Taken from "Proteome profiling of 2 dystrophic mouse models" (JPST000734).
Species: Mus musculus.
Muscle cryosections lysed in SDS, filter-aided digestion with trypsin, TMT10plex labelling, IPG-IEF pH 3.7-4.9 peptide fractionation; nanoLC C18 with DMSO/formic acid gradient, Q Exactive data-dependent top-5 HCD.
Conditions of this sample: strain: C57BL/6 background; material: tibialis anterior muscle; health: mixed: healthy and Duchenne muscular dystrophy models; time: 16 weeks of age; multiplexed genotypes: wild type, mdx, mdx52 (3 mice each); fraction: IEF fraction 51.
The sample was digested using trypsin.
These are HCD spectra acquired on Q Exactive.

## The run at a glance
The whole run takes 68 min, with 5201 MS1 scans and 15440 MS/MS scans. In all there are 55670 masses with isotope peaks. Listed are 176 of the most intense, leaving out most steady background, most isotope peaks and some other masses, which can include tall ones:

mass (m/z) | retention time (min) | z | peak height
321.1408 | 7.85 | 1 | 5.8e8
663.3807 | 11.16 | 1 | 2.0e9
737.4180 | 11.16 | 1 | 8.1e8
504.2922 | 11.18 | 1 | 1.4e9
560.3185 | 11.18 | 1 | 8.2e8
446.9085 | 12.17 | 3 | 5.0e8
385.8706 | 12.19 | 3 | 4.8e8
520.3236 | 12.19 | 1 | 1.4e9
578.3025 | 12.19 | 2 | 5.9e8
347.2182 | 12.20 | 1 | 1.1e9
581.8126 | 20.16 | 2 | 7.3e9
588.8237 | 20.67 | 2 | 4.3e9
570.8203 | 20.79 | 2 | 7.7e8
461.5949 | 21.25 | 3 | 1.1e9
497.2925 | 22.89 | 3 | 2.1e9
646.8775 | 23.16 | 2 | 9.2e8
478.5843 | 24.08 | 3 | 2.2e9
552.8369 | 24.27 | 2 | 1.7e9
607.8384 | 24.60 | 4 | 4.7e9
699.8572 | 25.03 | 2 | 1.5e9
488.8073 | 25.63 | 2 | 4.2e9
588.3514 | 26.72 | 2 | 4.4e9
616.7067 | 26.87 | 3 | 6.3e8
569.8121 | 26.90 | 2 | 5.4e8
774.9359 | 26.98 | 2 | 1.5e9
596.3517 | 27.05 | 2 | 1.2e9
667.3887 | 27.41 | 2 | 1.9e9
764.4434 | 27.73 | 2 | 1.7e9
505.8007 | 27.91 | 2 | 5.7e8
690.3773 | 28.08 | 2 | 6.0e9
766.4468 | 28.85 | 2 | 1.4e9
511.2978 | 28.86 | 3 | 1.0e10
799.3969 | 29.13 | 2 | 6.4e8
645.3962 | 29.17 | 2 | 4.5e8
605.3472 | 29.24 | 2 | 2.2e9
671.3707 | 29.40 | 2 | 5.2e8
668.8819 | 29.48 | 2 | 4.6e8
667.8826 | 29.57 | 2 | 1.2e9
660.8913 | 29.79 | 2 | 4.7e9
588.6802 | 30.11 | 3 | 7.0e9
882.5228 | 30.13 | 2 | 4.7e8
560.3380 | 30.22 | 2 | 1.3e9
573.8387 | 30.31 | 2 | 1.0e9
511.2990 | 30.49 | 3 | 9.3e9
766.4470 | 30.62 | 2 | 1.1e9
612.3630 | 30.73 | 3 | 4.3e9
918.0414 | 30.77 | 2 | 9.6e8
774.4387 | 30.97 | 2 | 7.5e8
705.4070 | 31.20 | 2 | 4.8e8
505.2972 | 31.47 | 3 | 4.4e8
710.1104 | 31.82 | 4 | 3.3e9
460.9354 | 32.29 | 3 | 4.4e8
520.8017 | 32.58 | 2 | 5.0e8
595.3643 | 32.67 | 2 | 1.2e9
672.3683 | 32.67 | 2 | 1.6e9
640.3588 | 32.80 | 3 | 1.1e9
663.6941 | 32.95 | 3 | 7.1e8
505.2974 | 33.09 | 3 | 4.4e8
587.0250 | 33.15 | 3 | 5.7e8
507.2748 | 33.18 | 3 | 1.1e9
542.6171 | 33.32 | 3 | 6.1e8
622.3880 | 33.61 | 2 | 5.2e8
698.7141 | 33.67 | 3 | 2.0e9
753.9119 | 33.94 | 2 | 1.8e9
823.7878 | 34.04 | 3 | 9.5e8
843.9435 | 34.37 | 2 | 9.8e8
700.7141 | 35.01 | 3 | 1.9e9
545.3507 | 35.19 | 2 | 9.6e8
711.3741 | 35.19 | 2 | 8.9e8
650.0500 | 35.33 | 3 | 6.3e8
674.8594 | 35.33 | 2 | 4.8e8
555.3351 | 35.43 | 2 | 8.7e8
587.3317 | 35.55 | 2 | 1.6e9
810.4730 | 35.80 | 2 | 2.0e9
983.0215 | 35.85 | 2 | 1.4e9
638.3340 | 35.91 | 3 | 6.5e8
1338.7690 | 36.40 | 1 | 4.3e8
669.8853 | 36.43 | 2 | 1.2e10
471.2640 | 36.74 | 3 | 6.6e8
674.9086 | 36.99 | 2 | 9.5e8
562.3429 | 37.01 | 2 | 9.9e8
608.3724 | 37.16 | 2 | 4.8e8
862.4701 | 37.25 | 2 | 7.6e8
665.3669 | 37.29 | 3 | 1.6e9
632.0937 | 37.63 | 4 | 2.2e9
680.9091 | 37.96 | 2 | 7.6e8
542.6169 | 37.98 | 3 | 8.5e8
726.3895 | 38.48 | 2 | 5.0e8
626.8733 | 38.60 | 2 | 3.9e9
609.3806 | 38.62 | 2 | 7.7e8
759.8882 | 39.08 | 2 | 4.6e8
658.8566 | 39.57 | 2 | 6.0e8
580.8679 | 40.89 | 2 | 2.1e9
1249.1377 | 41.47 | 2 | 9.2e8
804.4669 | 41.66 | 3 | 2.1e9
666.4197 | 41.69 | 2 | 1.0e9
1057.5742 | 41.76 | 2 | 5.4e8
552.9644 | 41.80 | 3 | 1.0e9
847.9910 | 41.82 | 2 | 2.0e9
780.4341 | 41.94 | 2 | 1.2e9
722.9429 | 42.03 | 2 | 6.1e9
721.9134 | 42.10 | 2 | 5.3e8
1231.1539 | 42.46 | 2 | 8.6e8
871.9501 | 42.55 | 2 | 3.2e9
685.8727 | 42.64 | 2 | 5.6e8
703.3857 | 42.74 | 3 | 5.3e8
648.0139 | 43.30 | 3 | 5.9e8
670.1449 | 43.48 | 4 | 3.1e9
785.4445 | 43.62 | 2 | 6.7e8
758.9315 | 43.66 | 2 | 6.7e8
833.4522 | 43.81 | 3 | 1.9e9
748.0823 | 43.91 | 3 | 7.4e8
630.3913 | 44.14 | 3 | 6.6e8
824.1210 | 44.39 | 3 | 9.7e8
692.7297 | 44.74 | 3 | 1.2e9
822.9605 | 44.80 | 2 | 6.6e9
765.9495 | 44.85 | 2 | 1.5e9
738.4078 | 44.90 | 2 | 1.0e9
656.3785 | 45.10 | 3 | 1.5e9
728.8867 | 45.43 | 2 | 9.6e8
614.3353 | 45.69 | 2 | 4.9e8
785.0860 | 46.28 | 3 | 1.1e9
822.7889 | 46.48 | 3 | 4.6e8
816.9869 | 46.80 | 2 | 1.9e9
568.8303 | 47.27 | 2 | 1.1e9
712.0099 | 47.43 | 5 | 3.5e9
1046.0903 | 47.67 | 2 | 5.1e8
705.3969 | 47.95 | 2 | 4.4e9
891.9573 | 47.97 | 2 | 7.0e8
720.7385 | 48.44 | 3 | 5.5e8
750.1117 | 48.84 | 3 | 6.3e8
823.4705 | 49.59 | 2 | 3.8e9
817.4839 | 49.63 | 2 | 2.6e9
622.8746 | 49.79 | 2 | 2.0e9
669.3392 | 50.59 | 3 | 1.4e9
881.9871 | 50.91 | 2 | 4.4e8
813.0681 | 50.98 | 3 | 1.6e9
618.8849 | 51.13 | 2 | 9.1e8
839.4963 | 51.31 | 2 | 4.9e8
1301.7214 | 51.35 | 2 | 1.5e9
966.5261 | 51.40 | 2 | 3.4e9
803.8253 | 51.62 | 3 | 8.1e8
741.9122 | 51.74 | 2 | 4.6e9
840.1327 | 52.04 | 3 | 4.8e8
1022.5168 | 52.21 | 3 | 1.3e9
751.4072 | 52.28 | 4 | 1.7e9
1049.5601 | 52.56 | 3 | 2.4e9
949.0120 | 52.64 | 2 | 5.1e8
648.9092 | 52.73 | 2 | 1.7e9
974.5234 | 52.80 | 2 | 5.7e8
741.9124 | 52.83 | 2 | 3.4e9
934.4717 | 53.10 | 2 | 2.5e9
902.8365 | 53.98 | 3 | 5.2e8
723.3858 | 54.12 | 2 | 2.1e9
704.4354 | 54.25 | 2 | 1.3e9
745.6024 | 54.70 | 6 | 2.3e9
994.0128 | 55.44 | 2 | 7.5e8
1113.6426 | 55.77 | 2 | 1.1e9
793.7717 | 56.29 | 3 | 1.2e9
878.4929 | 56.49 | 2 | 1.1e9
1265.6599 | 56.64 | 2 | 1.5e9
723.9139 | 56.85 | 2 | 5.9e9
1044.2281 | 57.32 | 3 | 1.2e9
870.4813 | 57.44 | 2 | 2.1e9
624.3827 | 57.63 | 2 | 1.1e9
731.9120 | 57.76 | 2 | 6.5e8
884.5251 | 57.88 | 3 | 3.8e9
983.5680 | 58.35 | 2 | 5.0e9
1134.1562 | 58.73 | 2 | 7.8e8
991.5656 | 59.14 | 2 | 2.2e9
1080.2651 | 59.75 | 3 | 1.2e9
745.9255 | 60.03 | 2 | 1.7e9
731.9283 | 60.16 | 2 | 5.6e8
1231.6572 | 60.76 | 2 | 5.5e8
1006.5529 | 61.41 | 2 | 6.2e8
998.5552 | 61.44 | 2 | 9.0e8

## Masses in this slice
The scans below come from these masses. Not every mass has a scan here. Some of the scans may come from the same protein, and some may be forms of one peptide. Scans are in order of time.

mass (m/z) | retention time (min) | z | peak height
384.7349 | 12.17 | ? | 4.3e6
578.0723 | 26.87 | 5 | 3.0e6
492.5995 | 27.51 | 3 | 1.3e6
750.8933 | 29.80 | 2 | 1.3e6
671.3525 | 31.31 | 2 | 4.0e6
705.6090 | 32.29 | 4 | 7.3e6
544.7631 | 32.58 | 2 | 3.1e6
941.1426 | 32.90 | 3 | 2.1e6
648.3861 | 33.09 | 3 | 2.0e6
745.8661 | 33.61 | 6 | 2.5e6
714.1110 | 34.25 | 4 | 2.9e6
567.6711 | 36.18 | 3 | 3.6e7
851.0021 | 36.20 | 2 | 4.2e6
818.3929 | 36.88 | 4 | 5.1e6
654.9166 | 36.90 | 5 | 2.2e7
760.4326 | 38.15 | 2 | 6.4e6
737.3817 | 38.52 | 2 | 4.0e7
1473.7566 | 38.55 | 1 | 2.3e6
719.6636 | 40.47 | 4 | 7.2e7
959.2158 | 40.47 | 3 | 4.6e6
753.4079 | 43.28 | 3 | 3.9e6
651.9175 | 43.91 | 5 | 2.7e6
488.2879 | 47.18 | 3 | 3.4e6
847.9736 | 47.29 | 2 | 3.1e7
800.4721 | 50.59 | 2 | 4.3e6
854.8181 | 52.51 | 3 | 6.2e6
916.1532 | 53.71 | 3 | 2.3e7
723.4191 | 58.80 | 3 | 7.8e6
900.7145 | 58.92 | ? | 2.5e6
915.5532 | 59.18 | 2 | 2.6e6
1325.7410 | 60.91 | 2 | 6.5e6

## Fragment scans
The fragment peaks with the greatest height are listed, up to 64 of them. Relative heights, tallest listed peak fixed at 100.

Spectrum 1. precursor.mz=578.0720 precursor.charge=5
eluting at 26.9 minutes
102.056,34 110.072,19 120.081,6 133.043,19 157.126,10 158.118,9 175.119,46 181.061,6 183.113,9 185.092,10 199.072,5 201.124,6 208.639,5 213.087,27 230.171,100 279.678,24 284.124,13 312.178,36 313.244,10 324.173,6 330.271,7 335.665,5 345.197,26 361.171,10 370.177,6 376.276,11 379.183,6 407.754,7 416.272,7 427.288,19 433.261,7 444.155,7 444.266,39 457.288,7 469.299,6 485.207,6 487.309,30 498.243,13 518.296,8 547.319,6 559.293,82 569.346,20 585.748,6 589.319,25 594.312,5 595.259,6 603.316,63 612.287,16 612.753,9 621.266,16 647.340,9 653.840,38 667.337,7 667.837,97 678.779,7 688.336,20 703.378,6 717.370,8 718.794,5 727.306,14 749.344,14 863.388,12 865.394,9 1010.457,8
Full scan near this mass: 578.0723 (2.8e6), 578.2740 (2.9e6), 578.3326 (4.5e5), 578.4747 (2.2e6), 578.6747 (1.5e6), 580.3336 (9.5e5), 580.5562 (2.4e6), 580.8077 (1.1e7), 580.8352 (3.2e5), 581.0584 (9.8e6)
Explained peaks:
175.119  y1+
312.178  y2+
498.243  y4+
612.287  y5+
749.344  y6+
863.388  y7+
1010.457  y8+
585.748  y9++
621.266  y10++
678.779  y11++
727.306  y12++
485.207  y12+++
345.197  b1+
444.266  b2+
559.293  b3+
688.336  b4+
603.316  b6++
667.837  b7++
717.370  b8++
595.259  y5-NH3+
612.753  y10-NH3++
718.794  y12-NH3++
594.312  b6-H2O++
416.272  a2+
185.092  int. PD-CO
213.087  int. PD
284.124  int. PDA
444.155  int. PDAC(cam)
469.299  int. K(tmt)E-H2O
487.309  int. K(tmt)E
518.296  int. C(cam)K(tmt)
647.340  int. EC(cam)K(tmt)
102.056  immonium E
110.072  immonium H
120.081  immonium F
133.043  immonium C(cam)
230.171  intact tag
Assignment: (tmt)-DVDEC(cam)K(tmt)EVPDAC(cam)FNHNGEHR
Conf.: 99%
Source protein: Thrombospondin-1 (Thbs1, P35441)

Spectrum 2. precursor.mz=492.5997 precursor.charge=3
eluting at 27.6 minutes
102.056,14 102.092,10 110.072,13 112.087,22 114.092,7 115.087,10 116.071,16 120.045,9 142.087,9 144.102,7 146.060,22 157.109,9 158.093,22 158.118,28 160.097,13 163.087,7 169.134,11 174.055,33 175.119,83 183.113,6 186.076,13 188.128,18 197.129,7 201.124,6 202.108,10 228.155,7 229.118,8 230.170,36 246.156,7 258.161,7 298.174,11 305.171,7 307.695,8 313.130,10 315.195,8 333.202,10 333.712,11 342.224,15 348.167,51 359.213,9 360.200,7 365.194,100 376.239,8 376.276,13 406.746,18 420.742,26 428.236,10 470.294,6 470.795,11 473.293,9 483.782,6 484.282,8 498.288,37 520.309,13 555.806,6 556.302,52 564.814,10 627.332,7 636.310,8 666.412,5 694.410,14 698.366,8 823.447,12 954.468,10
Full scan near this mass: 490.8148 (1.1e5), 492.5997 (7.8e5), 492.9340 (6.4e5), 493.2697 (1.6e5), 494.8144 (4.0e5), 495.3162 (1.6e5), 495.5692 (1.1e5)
Explained peaks:
175.119  y1+
365.194  y2+
636.310  y5+
359.213  b1+
258.161  b2++
420.742  b5++
556.302  b8++
157.109  y1-H2O+
158.093  y1-NH3+
348.167  y2-NH3+
498.288  b2-NH3+
298.174  b3-NH3++
694.410  b4-NH3+
823.447  b5-NH3+
169.134  int. PV-CO
197.129  int. PV
201.124  int. VE-CO
229.118  int. VE
102.056  immonium E
112.087  immonium R-NH3
230.170  intact tag
Assignment: (tmt)-ERPVEVGDW(kyn)R
Conf.: 90%
Source protein: Troponin I, slow skeletal muscle (Tnni1, Q9WUZ5)

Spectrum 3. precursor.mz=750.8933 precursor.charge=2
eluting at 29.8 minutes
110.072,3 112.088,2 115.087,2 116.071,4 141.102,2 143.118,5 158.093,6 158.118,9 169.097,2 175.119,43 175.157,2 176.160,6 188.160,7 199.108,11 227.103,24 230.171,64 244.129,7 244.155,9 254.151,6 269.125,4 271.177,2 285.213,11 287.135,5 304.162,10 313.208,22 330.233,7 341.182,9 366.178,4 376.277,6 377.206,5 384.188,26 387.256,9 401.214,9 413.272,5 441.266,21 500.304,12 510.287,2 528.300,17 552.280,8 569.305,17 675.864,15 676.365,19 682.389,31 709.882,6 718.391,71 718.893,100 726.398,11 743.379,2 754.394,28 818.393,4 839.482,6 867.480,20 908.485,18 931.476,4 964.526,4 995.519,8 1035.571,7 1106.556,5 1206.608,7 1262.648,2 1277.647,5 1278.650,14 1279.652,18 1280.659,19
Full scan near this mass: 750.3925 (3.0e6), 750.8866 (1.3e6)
Explained peaks:
175.119  y1+
304.162  y2+
401.214  y3+
569.305  y5+
682.389  y6+
908.485  y8+
995.519  y9+
377.206  b1+
818.393  b5+
931.476  b6+
158.093  y1-NH3+
287.135  y2-NH3+
384.188  y3-NH3+
552.280  y5-NH3+
1106.556  y10-NH3+
441.266  b2-CH4SO+
528.300  b3-CH4SO+
754.394  b5-CH4SO+
867.480  b6-CH4SO+
964.526  b7-CH4SO+
1035.571  b8-CH4SO+
718.391  parent-CH4SO++
112.088  immonium R-NH3
230.171  intact tag
718.893  parent-CH4SO++ M+1
Assignment: (tmt)-M(ox)QSPELPAPER as its M+1 isotope
Conf.: 99%
Source protein: Protein scribble homolog (Scrib, Q80U72)

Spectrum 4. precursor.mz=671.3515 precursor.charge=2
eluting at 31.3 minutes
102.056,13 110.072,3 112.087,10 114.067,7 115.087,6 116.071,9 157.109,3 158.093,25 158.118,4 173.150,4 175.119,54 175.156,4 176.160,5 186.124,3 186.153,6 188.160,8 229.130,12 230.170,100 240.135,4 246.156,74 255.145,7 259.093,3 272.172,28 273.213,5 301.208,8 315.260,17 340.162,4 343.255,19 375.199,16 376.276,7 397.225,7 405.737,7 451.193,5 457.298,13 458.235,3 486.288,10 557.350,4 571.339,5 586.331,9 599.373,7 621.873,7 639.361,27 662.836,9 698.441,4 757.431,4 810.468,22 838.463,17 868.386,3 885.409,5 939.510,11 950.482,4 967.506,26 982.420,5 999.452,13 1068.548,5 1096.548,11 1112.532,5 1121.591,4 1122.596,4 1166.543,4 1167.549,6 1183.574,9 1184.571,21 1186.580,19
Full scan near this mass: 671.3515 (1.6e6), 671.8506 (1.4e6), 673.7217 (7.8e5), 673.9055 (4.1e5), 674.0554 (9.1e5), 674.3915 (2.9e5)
Explained peaks:
175.119  y1+
246.156  y2+
375.199  y3+
885.409  y8+
999.452  y9+
343.255  b1+
457.298  b2+
571.339  b3+
838.463  b6+
967.506  b7+
1096.548  b8+
157.109  y1-H2O+
158.093  y1-NH3+
229.130  y2-NH3+
868.386  y8-NH3+
982.420  y9-NH3+
950.482  b7-NH3+
315.260  a1+
810.468  a6+
939.510  a7+
1068.548  a8+
662.836  parent-NH3++
259.093  int. EE
102.056  immonium E
112.087  immonium R-NH3
230.170  intact tag
Assignment: (tmt)-LNND(-h2o)GLEEAR
Conf.: 85%
Source protein: Bisphosphoglycerate mutase (Bpgm, P15327)

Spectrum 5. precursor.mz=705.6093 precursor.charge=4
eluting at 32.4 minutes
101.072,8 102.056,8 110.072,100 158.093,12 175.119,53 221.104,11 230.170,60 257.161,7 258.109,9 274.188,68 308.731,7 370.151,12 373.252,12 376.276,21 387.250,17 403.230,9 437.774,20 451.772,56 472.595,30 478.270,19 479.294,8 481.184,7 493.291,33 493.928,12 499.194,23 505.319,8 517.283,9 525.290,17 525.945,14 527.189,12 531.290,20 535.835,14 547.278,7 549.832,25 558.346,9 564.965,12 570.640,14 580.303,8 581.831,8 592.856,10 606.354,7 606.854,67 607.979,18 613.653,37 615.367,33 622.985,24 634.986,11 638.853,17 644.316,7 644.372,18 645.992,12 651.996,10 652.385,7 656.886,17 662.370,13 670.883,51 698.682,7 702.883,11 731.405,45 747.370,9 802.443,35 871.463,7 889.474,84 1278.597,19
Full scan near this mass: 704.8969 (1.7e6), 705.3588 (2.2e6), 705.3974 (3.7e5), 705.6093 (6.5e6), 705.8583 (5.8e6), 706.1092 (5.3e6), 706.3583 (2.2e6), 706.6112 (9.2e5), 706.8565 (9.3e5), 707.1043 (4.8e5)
Explained peaks:
175.119  y1+
274.188  y2+
403.230  y3+
531.290  y4+
644.372  y5+
731.405  y6+
802.443  y7+
889.474  y8+
1278.597  y11+
387.250  b3++
451.772  b4++
525.290  b5++
581.831  b6++
638.853  b7++
702.883  b8++
644.316  b12+++
158.093  y1-NH3+
257.161  y2-NH3+
871.463  y8-H2O+
258.109  int. QE
527.189  int. HD(-h2o)YE
101.072  immonium Q
102.056  immonium E
110.072  immonium H
230.170  intact tag
Assignment: (tmt)-GK(tmt)EEM(ox)LNQHD(-h2o)YESASLQEVR
Conf.: 75%
Competing matches: (tmt)-GK(tmt)EEM(ox)LNQHDYE(-h2o)SASLQEVR (10%)
Source protein: Alpha-actinin-3 (Actn3, O88990)

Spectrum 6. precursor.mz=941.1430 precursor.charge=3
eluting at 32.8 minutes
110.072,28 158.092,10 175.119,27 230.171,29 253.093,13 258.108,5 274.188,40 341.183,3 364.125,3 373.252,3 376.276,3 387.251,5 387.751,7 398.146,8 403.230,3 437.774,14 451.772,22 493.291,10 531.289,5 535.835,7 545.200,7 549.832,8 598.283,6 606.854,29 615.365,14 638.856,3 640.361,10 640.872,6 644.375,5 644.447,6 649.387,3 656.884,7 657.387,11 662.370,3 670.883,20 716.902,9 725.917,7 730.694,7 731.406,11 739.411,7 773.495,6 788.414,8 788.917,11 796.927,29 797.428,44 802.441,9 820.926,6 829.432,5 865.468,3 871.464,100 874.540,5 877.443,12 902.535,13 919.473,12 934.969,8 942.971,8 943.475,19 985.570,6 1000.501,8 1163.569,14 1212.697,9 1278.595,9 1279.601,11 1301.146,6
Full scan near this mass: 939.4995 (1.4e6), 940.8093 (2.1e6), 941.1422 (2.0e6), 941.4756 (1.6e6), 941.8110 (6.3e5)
Explained peaks:
175.119  y1+
274.188  y2+
403.230  y3+
531.289  y4+
644.375  y5+
731.406  y6+
802.441  y7+
644.447  b2+
773.495  b3+
387.251  b3++
902.535  b4+
451.772  b4++
820.926  b10++
158.092  y1-NH3+
871.464  y8-H2O+
1000.501  y9-H2O+
1163.569  y10-H2O+
1278.595  y11-H2O+
874.540  a4+
253.093  int. HD
258.108  int. QE
545.200  int. HDYE
110.072  immonium H
230.171  intact tag
1279.601  y11-H2O+ M+1
Assignment: (tmt)-GK(tmt)EEMLNQHDYESASLQEVR
Conf.: 99%
Source protein: Alpha-actinin-3 (Actn3, O88990)

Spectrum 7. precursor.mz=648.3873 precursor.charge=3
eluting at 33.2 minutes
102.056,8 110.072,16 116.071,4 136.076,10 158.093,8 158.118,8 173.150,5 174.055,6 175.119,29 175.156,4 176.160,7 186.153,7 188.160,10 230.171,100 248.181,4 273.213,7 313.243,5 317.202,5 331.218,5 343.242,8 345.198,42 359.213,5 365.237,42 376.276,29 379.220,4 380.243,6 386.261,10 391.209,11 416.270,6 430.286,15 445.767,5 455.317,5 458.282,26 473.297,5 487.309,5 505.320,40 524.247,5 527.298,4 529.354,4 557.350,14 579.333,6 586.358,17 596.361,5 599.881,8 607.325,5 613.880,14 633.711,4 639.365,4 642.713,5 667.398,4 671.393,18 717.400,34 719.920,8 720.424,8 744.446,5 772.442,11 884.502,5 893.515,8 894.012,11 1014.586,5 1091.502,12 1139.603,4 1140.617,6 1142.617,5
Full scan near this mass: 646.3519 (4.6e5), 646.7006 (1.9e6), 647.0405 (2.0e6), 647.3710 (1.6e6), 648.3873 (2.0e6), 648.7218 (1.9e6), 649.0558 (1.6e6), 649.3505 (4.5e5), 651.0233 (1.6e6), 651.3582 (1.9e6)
Explained peaks:
376.276  y1+
505.320  y2+
717.400  y4+
586.358  y6++
345.198  b1+
458.282  b2+
557.350  b3+
671.393  b4+
772.442  b5+
613.880  b7++
719.920  b9++
487.309  y2-H2O+
317.202  a1+
430.286  a2+
529.354  a3+
744.446  a5+
642.713  parent-NH3+++
667.398  int. PK(tmt)PD
102.056  immonium E
230.171  intact tag
720.424  b9++ M+1
Assignment: (tmt)-DIVNTPK(tmt)PDEK(tmt)
Conf.: 99%
Source protein: Alpha-actinin-3 (Actn3, O88990)

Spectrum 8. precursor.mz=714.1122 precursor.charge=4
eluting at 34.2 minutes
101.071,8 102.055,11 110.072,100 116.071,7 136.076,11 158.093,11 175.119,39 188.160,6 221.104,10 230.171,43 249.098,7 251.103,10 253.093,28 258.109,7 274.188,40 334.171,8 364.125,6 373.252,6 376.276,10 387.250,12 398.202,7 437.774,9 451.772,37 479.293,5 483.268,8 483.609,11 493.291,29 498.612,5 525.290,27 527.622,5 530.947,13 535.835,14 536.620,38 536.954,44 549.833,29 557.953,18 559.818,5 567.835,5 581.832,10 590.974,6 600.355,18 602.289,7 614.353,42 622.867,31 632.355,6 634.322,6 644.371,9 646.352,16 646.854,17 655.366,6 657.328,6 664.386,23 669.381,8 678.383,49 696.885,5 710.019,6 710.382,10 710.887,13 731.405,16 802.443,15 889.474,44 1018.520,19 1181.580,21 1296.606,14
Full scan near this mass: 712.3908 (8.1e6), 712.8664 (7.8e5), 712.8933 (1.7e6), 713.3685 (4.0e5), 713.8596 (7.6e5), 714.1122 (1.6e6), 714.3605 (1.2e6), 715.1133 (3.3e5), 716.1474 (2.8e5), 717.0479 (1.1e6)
Explained peaks: none
Assignment: unknown

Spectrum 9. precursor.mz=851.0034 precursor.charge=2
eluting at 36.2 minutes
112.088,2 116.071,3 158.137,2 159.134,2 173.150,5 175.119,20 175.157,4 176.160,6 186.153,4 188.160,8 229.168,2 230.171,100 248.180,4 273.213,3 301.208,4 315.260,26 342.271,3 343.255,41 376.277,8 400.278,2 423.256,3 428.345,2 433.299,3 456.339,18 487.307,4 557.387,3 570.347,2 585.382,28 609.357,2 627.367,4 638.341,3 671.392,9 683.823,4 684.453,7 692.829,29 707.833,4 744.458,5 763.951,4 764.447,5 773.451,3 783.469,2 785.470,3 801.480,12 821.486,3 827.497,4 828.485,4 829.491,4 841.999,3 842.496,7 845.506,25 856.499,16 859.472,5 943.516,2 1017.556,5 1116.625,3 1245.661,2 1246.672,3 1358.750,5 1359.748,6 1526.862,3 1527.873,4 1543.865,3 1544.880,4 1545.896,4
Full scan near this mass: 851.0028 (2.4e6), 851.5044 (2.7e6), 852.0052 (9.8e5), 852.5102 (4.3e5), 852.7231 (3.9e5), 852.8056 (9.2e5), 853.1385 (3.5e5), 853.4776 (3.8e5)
Explained peaks:
175.119  y1+
744.458  y4+
845.506  y5+
423.256  y5++
1017.556  y7+
1116.625  y8+
1245.661  y9+
1358.750  y10+
343.255  b1+
456.339  b2+
585.382  b3+
684.453  b4+
856.499  b6+
763.951  b10++
827.497  y5-H2O+
828.485  y5-NH3+
315.260  a1+
428.345  a2+
557.387  a3+
841.999  parent-H2O++
842.496  parent-NH3++
570.347  int. PK(tmt)D
671.392  int. DTPK(tmt)
112.088  immonium R-NH3
230.171  intact tag
764.447  b10++ M+1
1246.672  y9+ M+1
1359.748  y10+ M+1
Assignment: (tmt)-IIEVGDTPK(tmt)DR
Conf.: 99%
Source protein: Protein transport protein Sec61 subunit alpha isoform 2 (Sec61a2, Q9JLR1) (or a close relative)

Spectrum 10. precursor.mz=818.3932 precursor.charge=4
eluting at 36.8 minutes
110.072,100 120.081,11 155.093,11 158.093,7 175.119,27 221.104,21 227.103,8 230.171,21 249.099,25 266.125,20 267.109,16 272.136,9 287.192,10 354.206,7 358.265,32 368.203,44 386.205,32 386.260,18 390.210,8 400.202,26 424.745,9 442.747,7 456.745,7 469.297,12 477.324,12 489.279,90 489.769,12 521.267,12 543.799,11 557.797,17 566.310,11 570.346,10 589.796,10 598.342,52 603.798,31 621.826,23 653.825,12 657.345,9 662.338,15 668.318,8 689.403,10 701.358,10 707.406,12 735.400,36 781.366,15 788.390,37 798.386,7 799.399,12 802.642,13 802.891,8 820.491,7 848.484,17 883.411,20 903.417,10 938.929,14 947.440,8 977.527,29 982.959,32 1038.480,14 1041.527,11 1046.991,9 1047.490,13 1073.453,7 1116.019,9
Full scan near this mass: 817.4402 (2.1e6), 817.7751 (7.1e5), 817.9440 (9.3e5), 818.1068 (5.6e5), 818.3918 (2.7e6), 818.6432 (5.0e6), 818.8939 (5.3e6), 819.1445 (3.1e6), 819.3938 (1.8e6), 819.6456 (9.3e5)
Explained peaks:
175.119  y1+
390.210  y3+
489.279  y4+
701.358  y6+
788.390  y7+
903.417  y8+
603.798  y10++
668.318  y11++
781.366  y13++
883.411  y15++
947.440  y16++
982.959  y17++
1046.991  y18++
287.192  b1+
386.260  b2+
662.338  b4+
799.399  b5+
400.202  b5++
456.745  b6++
1041.527  b7+
521.267  b7++
589.796  b8++
653.825  b9++
158.093  y1-NH3+
272.136  y2-NH3+
938.929  y16-NH3++
1038.480  y18-NH3++
469.297  b3-CH4SO+
598.342  b4-CH4SO+
735.400  b5-CH4SO+
848.484  b6-CH4SO+
977.527  b7-CH4SO+
358.265  a2+
227.103  int. PE
249.099  int. EH-H2O
266.125  int. HQ
267.109  int. EH
110.072  immonium H
120.081  immonium F
230.171  intact tag
1047.490  y18++ M+1
Assignment: (tmt)-GVM(ox)EHLEHQAQGFPEEFRDSPDVTNR
Conf.: 99%
Source protein: Spectrin beta chain, erythrocytic (Sptb, P15508)

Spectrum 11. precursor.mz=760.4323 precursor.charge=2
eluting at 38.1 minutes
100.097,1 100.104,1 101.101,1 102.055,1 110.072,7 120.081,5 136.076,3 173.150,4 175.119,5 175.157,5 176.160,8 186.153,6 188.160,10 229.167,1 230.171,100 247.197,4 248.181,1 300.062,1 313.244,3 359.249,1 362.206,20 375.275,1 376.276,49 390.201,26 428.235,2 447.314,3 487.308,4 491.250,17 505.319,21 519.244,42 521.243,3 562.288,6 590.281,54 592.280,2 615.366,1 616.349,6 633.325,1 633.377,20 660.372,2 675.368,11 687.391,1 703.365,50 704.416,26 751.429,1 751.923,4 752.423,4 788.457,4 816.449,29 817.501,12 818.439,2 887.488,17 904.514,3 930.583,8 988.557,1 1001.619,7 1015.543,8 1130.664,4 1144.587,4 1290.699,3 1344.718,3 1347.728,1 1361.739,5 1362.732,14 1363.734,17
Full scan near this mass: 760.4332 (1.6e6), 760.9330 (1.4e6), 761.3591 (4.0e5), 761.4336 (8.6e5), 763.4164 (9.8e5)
Explained peaks:
376.276  y1+
505.319  y2+
633.377  y3+
704.416  y4+
817.501  y5+
930.583  y6+
1001.619  y7+
1130.664  y8+
390.201  b1+
519.244  b2+
590.281  b3+
703.365  b4+
816.449  b5+
887.488  b6+
1015.543  b7+
1144.587  b8+
359.249  y1-NH3+
487.308  y2-H2O+
615.366  y3-H2O+
616.349  y3-NH3+
687.391  y4-NH3+
362.206  a1+
491.250  a2+
562.288  a3+
675.368  a4+
788.457  a5+
751.429  parent-H2O++
751.923  parent-NH3++
102.055  immonium E
230.171  intact tag
752.423  parent-NH3++ M+1
Assignment: (tmt)-C(cam)EALLAQEK(tmt)
Conf.: 99%
Source protein: Pericentrin (Pcnt, P48725)

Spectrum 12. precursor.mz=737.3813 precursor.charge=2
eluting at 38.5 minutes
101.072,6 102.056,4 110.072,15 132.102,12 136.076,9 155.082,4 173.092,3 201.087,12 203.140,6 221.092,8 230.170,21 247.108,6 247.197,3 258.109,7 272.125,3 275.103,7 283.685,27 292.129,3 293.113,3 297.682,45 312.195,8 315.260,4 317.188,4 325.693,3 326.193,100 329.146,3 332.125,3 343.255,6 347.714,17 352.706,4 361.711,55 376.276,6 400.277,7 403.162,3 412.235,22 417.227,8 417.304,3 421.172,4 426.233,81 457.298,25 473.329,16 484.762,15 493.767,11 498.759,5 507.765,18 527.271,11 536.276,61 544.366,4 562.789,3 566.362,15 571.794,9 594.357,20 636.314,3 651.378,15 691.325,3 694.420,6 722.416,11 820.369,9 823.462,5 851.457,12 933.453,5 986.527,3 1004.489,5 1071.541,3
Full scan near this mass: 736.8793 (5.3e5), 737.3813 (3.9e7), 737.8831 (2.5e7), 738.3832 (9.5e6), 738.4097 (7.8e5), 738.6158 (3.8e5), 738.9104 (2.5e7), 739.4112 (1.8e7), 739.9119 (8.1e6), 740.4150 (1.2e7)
Explained peaks:
132.102  y1+
203.140  y2+
343.255  b1+
400.277  b2+
457.298  b3+
594.357  b4+
651.378  b5+
722.416  b6+
361.711  b6++
851.457  b7+
426.233  b7++
507.765  b8++
1071.541  b9+
536.276  b9++
571.794  b10++
636.314  b11++
352.706  b6-H2O++
417.227  b7-H2O++
498.759  b8-H2O++
527.271  b9-H2O++
562.789  b10-H2O++
315.260  a1+
566.362  a4+
694.420  a6+
823.462  a7+
173.092  int. AE-CO
201.087  int. AE
221.092  int. YG
258.109  int. GAE
272.125  int. AEA
275.103  int. EY-H2O
292.129  int. YGA
293.113  int. EY
329.146  int. GAEA
421.172  int. GAEY
102.056  immonium E
110.072  immonium H
136.076  immonium Y
230.170  intact tag
Assignment: (tmt)-IGGHGAEYGAEAL
Conf.: 99%
Source protein: Hemoglobin subunit alpha (Hba, P01942) (or a close relative)

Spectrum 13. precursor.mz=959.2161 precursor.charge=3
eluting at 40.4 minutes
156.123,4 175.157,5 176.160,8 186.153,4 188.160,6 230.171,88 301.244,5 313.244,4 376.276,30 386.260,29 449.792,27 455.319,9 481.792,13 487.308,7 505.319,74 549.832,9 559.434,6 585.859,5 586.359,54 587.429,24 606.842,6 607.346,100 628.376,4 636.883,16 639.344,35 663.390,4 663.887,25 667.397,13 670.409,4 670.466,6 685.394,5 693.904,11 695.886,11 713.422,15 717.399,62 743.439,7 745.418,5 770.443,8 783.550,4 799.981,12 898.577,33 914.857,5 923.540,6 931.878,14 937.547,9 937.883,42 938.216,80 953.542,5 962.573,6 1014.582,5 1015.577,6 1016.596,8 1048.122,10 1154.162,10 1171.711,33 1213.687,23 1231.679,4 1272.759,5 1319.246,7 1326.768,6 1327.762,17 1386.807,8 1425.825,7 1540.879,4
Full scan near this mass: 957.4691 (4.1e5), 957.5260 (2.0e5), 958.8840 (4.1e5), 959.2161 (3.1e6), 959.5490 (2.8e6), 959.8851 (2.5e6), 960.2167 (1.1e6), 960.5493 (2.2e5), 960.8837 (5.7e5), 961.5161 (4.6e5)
Relative to scan 7, the neutral mass is about 932.49 Da heavier. Recurring here: scan 7's y1+, y2+, y4+ and y6++.
Explained peaks:
376.276  y1+
505.319  y2+
717.399  y4+
1171.711  y6+
586.359  y6++
1272.759  y7+
636.883  y7++
1386.807  y8+
693.904  y8++
743.439  y9++
799.981  y10++
587.429  b1+
962.573  b4+
481.792  b4++
639.344  b7++
695.886  b8++
745.418  b9++
487.308  y2-H2O+
685.394  y8-NH3++
670.466  b2-CH4SO+
783.550  b3-CH4SO+
898.577  b4-CH4SO+
1213.687  b7-CH4SO+
1326.768  b8-CH4SO+
559.434  a1+
937.883  parent-CH4SO+++
953.542  parent-NH3+++
667.397  int. PK(tmt)PD
670.409  int. NTPK(tmt)
230.171  intact tag
938.216  parent-CH4SO+++ M+1
Assignment: (tmt)-K(tmt)M(ox)LDAEDIVNTPK(tmt)PDEK(tmt)
Conf.: 99%
Source protein: Alpha-actinin-3 (Actn3, O88990)

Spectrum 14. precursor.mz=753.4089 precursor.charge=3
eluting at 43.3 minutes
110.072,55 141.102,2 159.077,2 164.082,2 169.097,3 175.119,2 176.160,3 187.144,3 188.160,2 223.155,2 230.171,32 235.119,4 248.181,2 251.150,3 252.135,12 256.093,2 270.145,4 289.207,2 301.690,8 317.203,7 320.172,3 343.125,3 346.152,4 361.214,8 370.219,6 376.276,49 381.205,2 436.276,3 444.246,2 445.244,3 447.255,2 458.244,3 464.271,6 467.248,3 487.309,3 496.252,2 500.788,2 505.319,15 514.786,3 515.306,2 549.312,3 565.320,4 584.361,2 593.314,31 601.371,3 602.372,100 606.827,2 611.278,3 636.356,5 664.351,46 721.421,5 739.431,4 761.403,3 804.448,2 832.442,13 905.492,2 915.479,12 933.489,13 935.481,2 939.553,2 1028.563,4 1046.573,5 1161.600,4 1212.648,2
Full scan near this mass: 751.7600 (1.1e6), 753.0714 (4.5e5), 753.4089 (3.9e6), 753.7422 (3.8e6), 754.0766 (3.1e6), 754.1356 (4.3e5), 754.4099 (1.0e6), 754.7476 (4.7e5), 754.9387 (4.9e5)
Explained peaks:
376.276  y1+
505.319  y2+
602.372  y3+
301.690  y3++
739.431  y4+
370.219  y4++
939.553  y6+
549.312  y8++
1212.648  y9+
606.827  y9++
317.203  b1+
464.271  b2+
593.314  b3+
664.351  b4+
761.403  b5+
832.442  b6+
933.489  b7+
1046.573  b8+
1161.600  b9+
487.309  y2-H2O+
584.361  y3-H2O+
721.421  y4-H2O+
361.214  y4-H2O++
915.479  b7-H2O+
1028.563  b8-H2O+
289.207  a1+
436.276  a2+
565.320  a3+
636.356  a4+
804.448  a6+
905.492  a7+
141.102  int. AP-CO
159.077  int. SA
169.097  int. AP
223.155  int. LH-CO
235.119  int. HP
251.150  int. LH
252.135  int. PAT-H2O
270.145  int. PAT
110.072  immonium H
230.171  intact tag
Assignment: (tmt)-SFEAPATIN(deam)SASLHPEK(tmt)
Conf.: 99%
Source protein: Serine-threonine kinase receptor-associated protein (Strap, Q9Z1Z2)

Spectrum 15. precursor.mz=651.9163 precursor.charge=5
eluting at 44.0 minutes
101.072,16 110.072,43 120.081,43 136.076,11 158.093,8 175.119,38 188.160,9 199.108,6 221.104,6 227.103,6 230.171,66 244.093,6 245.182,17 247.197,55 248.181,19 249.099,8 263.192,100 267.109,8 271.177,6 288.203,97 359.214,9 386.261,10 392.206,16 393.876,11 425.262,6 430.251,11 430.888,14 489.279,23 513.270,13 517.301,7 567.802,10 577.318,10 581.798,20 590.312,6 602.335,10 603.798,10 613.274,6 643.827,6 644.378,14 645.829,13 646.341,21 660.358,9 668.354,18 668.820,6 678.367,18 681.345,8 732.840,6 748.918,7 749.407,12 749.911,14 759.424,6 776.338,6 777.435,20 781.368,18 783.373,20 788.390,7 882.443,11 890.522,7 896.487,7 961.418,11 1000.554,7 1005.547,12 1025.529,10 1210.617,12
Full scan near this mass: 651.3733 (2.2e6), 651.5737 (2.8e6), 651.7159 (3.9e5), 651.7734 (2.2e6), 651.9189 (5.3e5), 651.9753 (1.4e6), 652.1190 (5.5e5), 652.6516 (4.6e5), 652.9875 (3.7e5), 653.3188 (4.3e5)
Explained peaks:
175.119  y1+
489.279  y4+
788.390  y7+
603.798  y10++
732.840  y12++
781.368  y13++
386.261  b2+
517.301  b3+
646.341  b4+
392.206  b5++
896.487  b6+
1025.529  b7+
513.270  b7++
581.798  b8++
645.829  b9++
430.888  b9+++
681.345  b10++
158.093  y1-NH3+
101.072  immonium Q
110.072  immonium H
120.081  immonium F
230.171  intact tag
Assignment: (tmt)-GVMEHLEHQAQGFPEEFRDSPDVTNR as its M+1 isotope
Conf.: 98%
Source protein: Spectrin beta chain, erythrocytic (Sptb, P15508)

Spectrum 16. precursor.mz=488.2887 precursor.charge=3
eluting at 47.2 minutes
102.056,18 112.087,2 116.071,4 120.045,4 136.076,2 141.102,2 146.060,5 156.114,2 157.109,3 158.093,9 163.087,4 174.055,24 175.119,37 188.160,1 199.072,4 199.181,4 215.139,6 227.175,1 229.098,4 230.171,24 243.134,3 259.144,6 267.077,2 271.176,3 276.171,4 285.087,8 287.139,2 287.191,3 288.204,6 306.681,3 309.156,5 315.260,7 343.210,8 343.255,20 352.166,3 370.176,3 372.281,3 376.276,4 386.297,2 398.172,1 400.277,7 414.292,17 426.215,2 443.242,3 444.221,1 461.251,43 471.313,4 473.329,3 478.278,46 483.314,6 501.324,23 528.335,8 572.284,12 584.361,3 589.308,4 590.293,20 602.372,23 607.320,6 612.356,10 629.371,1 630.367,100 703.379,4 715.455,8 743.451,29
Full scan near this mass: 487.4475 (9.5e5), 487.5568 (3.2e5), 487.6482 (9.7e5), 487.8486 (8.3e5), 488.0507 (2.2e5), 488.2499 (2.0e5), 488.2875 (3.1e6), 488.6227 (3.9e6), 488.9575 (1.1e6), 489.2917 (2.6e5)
Explained peaks:
175.119  y1+
288.204  y2+
478.278  y3+
607.320  y4+
343.255  b1+
414.292  b2+
501.324  b3+
630.367  b4+
743.451  b5+
157.109  y1-H2O+
158.093  y1-NH3+
271.176  y2-NH3+
461.251  y3-NH3+
589.308  y4-H2O+
590.293  y4-NH3+
703.379  y5-NH3+
483.314  b3-H2O+
612.356  b4-H2O+
315.260  a1+
386.297  a2+
473.329  a3+
602.372  a4+
715.455  a5+
199.181  int. LL-CO
215.139  int. EL-CO
227.175  int. LL
243.134  int. EL
102.056  immonium E
112.087  immonium R-NH3
230.171  intact tag
Assignment: (tmt)-LASELLEW(kyn)IR
Conf.: 90%
Source protein: Alpha-actinin-3 (Actn3, O88990) (or a close relative)

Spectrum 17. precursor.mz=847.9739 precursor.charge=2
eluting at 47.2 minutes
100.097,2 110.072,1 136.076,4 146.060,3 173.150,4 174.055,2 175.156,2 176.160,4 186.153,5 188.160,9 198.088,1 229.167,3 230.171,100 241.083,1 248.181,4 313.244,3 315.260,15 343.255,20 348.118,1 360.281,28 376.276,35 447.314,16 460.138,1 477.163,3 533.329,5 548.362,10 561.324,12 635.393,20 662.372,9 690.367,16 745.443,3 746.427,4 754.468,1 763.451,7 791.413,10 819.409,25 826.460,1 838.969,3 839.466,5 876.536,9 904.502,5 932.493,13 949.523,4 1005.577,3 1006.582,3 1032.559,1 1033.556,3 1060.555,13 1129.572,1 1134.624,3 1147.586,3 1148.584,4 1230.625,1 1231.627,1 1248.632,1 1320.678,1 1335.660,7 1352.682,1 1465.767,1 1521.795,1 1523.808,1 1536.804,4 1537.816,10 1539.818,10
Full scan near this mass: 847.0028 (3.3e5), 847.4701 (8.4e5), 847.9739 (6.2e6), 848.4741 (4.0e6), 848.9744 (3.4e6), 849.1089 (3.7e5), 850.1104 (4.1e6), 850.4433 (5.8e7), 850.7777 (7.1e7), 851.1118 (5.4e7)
Explained peaks:
376.276  y1+
447.314  y2+
548.362  y3+
635.393  y4+
763.451  y5+
876.536  y6+
1005.577  y7+
1134.624  y8+
1352.682  y9+
343.255  b1+
561.324  b2+
690.367  b3+
819.409  b4+
932.493  b5+
1060.555  b6+
1147.586  b7+
1248.632  b8+
745.443  y5-H2O+
746.427  y5-NH3+
1335.660  y9-NH3+
1129.572  b7-H2O+
1230.625  b8-H2O+
315.260  a1+
533.329  a2+
662.372  a3+
791.413  a4+
904.502  a5+
1032.559  a6+
838.969  parent-H2O++
839.466  parent-NH3++
348.118  int. W(diox)E
477.163  int. W(diox)EE
230.171  intact tag
1006.582  y7+ M+1
1148.584  b7+ M+1
1231.627  b8-H2O+ M+1
Assignment: (tmt)-LW(diox)EELQSTAK(tmt)
Conf.: 90%
Source protein: Spectrin beta chain, erythrocytic (Sptb, P15508)

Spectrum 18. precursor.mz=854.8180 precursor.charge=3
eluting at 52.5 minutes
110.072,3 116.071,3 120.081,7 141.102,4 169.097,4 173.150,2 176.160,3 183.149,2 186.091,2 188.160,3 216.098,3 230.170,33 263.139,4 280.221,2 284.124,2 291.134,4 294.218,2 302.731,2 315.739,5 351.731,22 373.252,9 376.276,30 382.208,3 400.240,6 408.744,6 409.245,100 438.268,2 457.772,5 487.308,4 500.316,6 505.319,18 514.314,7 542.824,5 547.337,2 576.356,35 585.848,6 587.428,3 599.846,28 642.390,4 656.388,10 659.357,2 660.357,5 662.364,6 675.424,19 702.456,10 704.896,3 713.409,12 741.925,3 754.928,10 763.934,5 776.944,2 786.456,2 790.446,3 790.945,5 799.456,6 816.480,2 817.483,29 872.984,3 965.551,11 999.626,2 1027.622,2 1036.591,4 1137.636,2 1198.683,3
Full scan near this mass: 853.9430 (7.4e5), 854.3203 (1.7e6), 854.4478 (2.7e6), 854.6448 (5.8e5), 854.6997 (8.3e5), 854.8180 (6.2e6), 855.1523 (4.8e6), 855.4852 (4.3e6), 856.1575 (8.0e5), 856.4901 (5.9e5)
Explained peaks:
376.276  y1+
505.319  y2+
576.356  y3+
675.424  y4+
965.551  y6+
1036.591  y7+
1137.636  y8+
587.428  b1+
294.218  b1++
702.456  b2+
351.731  b2++
817.483  b3+
409.245  b3++
457.772  b4++
1027.622  b5+
514.314  b5++
542.824  b6++
1198.683  b7+
599.846  b7++
656.388  b8++
713.409  b9++
763.934  b10++
799.456  b11++
872.984  b12++
487.308  y2-H2O+
400.240  b3-H2O++
704.896  b9-NH3++
754.928  b10-H2O++
790.446  b11-H2O++
790.945  b11-NH3++
999.626  a5+
216.098  int. NT
263.139  int. FE(me)-CO
291.134  int. FE(me)
382.208  int. PIGN
120.081  immonium F
230.170  intact tag
Assignment: (tmt)-K(tmt)DDPIGNLNTAFE(me)VAEK(tmt)
Conf.: 90%
Source protein: Alpha-actinin-3 (Actn3, O88990)

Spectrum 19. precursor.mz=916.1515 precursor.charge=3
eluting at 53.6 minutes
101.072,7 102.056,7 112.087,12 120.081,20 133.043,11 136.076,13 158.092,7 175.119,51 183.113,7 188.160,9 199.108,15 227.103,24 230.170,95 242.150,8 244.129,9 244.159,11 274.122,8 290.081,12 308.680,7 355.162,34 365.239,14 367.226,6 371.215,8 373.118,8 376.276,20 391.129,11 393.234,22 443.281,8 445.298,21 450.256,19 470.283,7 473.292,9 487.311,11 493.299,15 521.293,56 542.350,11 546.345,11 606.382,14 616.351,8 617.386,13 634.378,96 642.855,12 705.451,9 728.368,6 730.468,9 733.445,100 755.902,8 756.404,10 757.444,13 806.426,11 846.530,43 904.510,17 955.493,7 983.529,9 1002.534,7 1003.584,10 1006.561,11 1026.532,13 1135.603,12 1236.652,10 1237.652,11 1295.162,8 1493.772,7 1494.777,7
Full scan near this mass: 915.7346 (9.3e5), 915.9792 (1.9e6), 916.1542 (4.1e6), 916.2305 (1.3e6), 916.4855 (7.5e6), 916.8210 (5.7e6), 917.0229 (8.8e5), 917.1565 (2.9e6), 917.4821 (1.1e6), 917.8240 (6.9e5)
Explained peaks:
175.119  y1+
487.311  y4+
244.159  y4++
616.351  y5+
308.680  y5++
642.855  y11++
755.902  y13++
806.426  y14++
393.234  b1+
450.256  b2+
521.293  b3+
634.378  b4+
733.445  b5+
846.530  b6+
1006.561  b7+
1135.603  b8+
1236.652  b9+
158.092  y1-NH3+
371.215  y3-NH3+
470.283  y4-NH3+
728.368  y6-NH3+
955.493  y8-NH3+
1026.532  y9-NH3+
1493.772  y13-NH3+
365.239  a1+
493.299  a3+
606.382  a4+
705.451  a5+
199.108  int. TP
227.103  int. PE
242.150  int. QI
274.122  int. IC(cam)
290.081  int. C(cam)E
355.162  int. PEQ
373.118  int. C(cam)ET-H2O
391.129  int. C(cam)ET
101.072  immonium Q
102.056  immonium E
112.087  immonium R-NH3
133.043  immonium C(cam)
136.076  immonium Y
230.170  intact tag
756.404  y13++ M+1
1237.652  b9+ M+1
1494.777  y13-NH3+ M+1
Assignment: (tmt)-YGALVIC(cam)ETPEQIANLEEVGRR
Conf.: 99%
Source protein: Elongation factor Ts, mitochondrial (Tsfm, Q9CZR8)

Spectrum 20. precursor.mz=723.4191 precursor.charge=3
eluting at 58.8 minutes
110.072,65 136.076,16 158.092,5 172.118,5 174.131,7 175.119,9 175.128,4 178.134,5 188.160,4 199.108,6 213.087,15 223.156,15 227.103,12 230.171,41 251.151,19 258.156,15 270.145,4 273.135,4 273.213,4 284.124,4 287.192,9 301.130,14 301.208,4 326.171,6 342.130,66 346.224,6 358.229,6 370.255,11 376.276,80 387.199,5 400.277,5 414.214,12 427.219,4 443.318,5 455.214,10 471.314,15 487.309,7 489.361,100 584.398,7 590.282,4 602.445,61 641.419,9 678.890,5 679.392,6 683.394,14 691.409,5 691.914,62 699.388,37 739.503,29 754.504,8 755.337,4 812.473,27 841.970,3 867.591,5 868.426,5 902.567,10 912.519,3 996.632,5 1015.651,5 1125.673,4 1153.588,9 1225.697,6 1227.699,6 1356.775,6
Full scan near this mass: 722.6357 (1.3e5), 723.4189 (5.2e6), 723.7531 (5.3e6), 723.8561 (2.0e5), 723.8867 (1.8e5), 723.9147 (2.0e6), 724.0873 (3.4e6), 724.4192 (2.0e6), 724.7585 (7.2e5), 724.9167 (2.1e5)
Explained peaks:
376.276  y1+
489.361  y2+
602.445  y3+
739.503  y4+
370.255  y4++
902.567  y5+
1015.651  y6+
1356.775  y9+
678.890  y9++
287.192  b1+
400.277  b2+
471.314  b3+
699.388  b5+
812.473  b6+
1153.588  b9+
443.318  a3+
199.108  int. PE-CO
223.156  int. HL-CO
227.103  int. PE
251.151  int. HL
273.135  int. YH-CO
301.130  int. YH
326.171  int. DLP
342.130  int. PED
414.214  int. LYH
455.214  int. DLPE
755.337  int. PEDLYH
110.072  immonium H
136.076  immonium Y
230.171  intact tag
679.392  y9++ M+1
Assignment: (tmt)-GLAP(ox)DLPEDLYHLIK(tmt)
Conf.: 70%
Source protein: Small ribosomal subunit protein uS15 (Rps13, P62301), if the peptide is right

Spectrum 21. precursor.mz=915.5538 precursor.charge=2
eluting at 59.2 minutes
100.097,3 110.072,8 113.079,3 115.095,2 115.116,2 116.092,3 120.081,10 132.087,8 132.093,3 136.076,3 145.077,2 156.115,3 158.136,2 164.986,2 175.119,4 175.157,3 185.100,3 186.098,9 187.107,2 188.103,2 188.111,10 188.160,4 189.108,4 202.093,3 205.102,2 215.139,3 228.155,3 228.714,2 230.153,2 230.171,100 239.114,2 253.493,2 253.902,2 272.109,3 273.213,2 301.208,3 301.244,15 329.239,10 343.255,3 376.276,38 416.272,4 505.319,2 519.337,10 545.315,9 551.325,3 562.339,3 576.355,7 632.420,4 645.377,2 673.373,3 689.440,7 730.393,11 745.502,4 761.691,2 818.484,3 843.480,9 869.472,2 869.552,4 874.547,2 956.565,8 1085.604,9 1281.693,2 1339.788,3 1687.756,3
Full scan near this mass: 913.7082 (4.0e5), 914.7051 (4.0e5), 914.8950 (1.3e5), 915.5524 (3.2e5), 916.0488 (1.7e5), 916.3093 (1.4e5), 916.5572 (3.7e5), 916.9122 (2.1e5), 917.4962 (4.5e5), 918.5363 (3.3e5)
Explained peaks:
376.276  y1+
519.337  y2+
632.420  y3+
745.502  y4+
874.547  y5+
329.239  b1+
416.272  b2+
545.315  b3+
673.373  b4+
730.393  b5+
843.480  b6+
956.565  b7+
1085.604  b8+
301.244  a1+
645.377  a4+
230.171  intact tag
Assignment: (tmt)-VSEQGLIEILE(me)K(tmt)
Conf.: 90%
Source protein: Programmed cell death protein 5 (Pdcd5, P56812)

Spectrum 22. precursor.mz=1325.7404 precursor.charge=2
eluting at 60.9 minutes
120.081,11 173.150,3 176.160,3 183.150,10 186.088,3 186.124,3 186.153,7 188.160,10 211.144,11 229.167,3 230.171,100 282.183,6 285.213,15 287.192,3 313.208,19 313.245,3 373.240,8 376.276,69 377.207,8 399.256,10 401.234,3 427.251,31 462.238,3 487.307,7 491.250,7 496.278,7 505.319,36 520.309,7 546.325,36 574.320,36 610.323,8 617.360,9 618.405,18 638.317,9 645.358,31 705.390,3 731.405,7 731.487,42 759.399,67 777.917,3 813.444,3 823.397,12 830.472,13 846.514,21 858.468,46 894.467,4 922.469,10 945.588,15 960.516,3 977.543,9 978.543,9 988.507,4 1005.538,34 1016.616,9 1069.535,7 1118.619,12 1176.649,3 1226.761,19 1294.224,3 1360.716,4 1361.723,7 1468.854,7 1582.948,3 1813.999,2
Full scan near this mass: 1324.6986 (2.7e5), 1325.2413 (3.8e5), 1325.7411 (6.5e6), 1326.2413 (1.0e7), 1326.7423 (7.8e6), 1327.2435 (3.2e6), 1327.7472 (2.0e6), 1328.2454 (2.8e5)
Explained peaks:
376.276  y1+
505.319  y2+
618.405  y3+
731.487  y4+
846.514  y5+
945.588  y6+
1016.616  y7+
1226.761  y9+
1468.854  y12+
377.207  b1+
491.250  b2+
638.317  b3+
823.397  b5+
922.469  b6+
1069.535  b7+
487.307  y2-H2O+
427.251  b2-CH4SO+
574.320  b3-CH4SO+
645.358  b4-CH4SO+
759.399  b5-CH4SO+
858.468  b6-CH4SO+
1005.538  b7-CH4SO+
1118.619  b8-CH4SO+
1360.716  b11-CH4SO+
610.323  a3+
894.467  a6+
282.183  int. PLA
496.278  int. PLAVD
120.081  immonium F
230.171  intact tag
Assignment: (tmt)-M(ox)NFANVFIGANPLAVDLLEK(tmt)
Conf.: 99%
Source protein: Mitogen-activated protein kinase 14 (Mapk14, P47811)

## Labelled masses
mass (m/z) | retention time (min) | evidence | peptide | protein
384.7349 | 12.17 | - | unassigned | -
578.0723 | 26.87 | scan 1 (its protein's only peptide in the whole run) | (tmt)-DVDEC(cam)K(tmt)EVPDAC(cam)FNHNGEHR | Thbs1 (rests on one peptide)
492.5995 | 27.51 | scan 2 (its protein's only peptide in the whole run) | (tmt)-ERPVEVGDW(kyn)R | Tnni1 (rests on one peptide)
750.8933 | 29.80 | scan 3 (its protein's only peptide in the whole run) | (tmt)-M(ox)QSPELPAPER as its M+1 isotope | Scrib (rests on one peptide)
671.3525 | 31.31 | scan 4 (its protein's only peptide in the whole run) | (tmt)-LNND(-h2o)GLEEAR | Bpgm (rests on one peptide)
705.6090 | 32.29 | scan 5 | (tmt)-GK(tmt)EEM(ox)LNQHD(-h2o)YESASLQEVR (site uncertain) | Actn3
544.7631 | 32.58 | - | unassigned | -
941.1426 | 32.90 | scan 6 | (tmt)-GK(tmt)EEMLNQHDYESASLQEVR | Actn3
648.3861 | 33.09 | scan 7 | (tmt)-DIVNTPK(tmt)PDEK(tmt) | Actn3
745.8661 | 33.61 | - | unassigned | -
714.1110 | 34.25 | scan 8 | unassigned | -
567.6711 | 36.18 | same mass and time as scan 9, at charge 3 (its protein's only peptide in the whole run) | (tmt)-IIEVGDTPK(tmt)DR | Sec61a2 (or a close relative) (rests on one peptide)
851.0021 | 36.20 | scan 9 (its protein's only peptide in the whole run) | (tmt)-IIEVGDTPK(tmt)DR | Sec61a2 (or a close relative) (rests on one peptide)
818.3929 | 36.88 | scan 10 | (tmt)-GVM(ox)EHLEHQAQGFPEEFRDSPDVTNR | Sptb
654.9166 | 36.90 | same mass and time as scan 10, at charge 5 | (tmt)-GVM(ox)EHLEHQAQGFPEEFRDSPDVTNR | Sptb
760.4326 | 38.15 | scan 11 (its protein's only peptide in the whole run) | (tmt)-C(cam)EALLAQEK(tmt) | Pcnt (rests on one peptide)
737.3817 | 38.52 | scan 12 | (tmt)-IGGHGAEYGAEAL | Hba (or a close relative)
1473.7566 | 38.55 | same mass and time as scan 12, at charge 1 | (tmt)-IGGHGAEYGAEAL | Hba (or a close relative)
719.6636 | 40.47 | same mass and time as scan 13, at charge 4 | (tmt)-K(tmt)M(ox)LDAEDIVNTPK(tmt)PDEK(tmt) | Actn3
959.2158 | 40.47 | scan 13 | (tmt)-K(tmt)M(ox)LDAEDIVNTPK(tmt)PDEK(tmt) | Actn3
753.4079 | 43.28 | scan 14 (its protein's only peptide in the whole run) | (tmt)-SFEAPATIN(deam)SASLHPEK(tmt) | Strap (rests on one peptide)
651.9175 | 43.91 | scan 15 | (tmt)-GVMEHLEHQAQGFPEEFRDSPDVTNR as its M+1 isotope | Sptb
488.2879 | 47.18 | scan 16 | (tmt)-LASELLEW(kyn)IR | Actn3 (or a close relative)
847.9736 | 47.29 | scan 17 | (tmt)-LW(diox)EELQSTAK(tmt) | Sptb
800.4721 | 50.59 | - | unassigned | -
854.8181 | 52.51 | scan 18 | (tmt)-K(tmt)DDPIGNLNTAFE(me)VAEK(tmt) | Actn3
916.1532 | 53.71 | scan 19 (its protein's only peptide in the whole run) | (tmt)-YGALVIC(cam)ETPEQIANLEEVGRR | Tsfm (rests on one peptide)
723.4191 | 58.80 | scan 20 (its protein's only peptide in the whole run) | (tmt)-GLAP(ox)DLPEDLYHLIK(tmt) (uncertain) | Rps13, if the peptide is right (rests on one peptide)
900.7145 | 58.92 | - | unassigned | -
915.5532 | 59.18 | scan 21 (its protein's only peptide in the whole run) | (tmt)-VSEQGLIEILE(me)K(tmt) | Pdcd5 (rests on one peptide)
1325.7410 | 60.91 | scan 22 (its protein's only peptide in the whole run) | (tmt)-M(ox)NFANVFIGANPLAVDLLEK(tmt) | Mapk14 (rests on one peptide)

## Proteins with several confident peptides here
- Scans 5, 6, 7, 13, 16 and 18: 5 peptides of Alpha-actinin-3 (Actn3, O88990). These scans cover residues 211-227, 233-249, 295-304 and 425-444 of its 900 residues. 1 of the peptides could also come from a close relative.
- Scans 10, 15 and 17: 2 peptides of Spectrin beta chain, erythrocytic (Sptb, P15508). These scans cover residues 789-814 and 1352-1361 of its 2128 residues.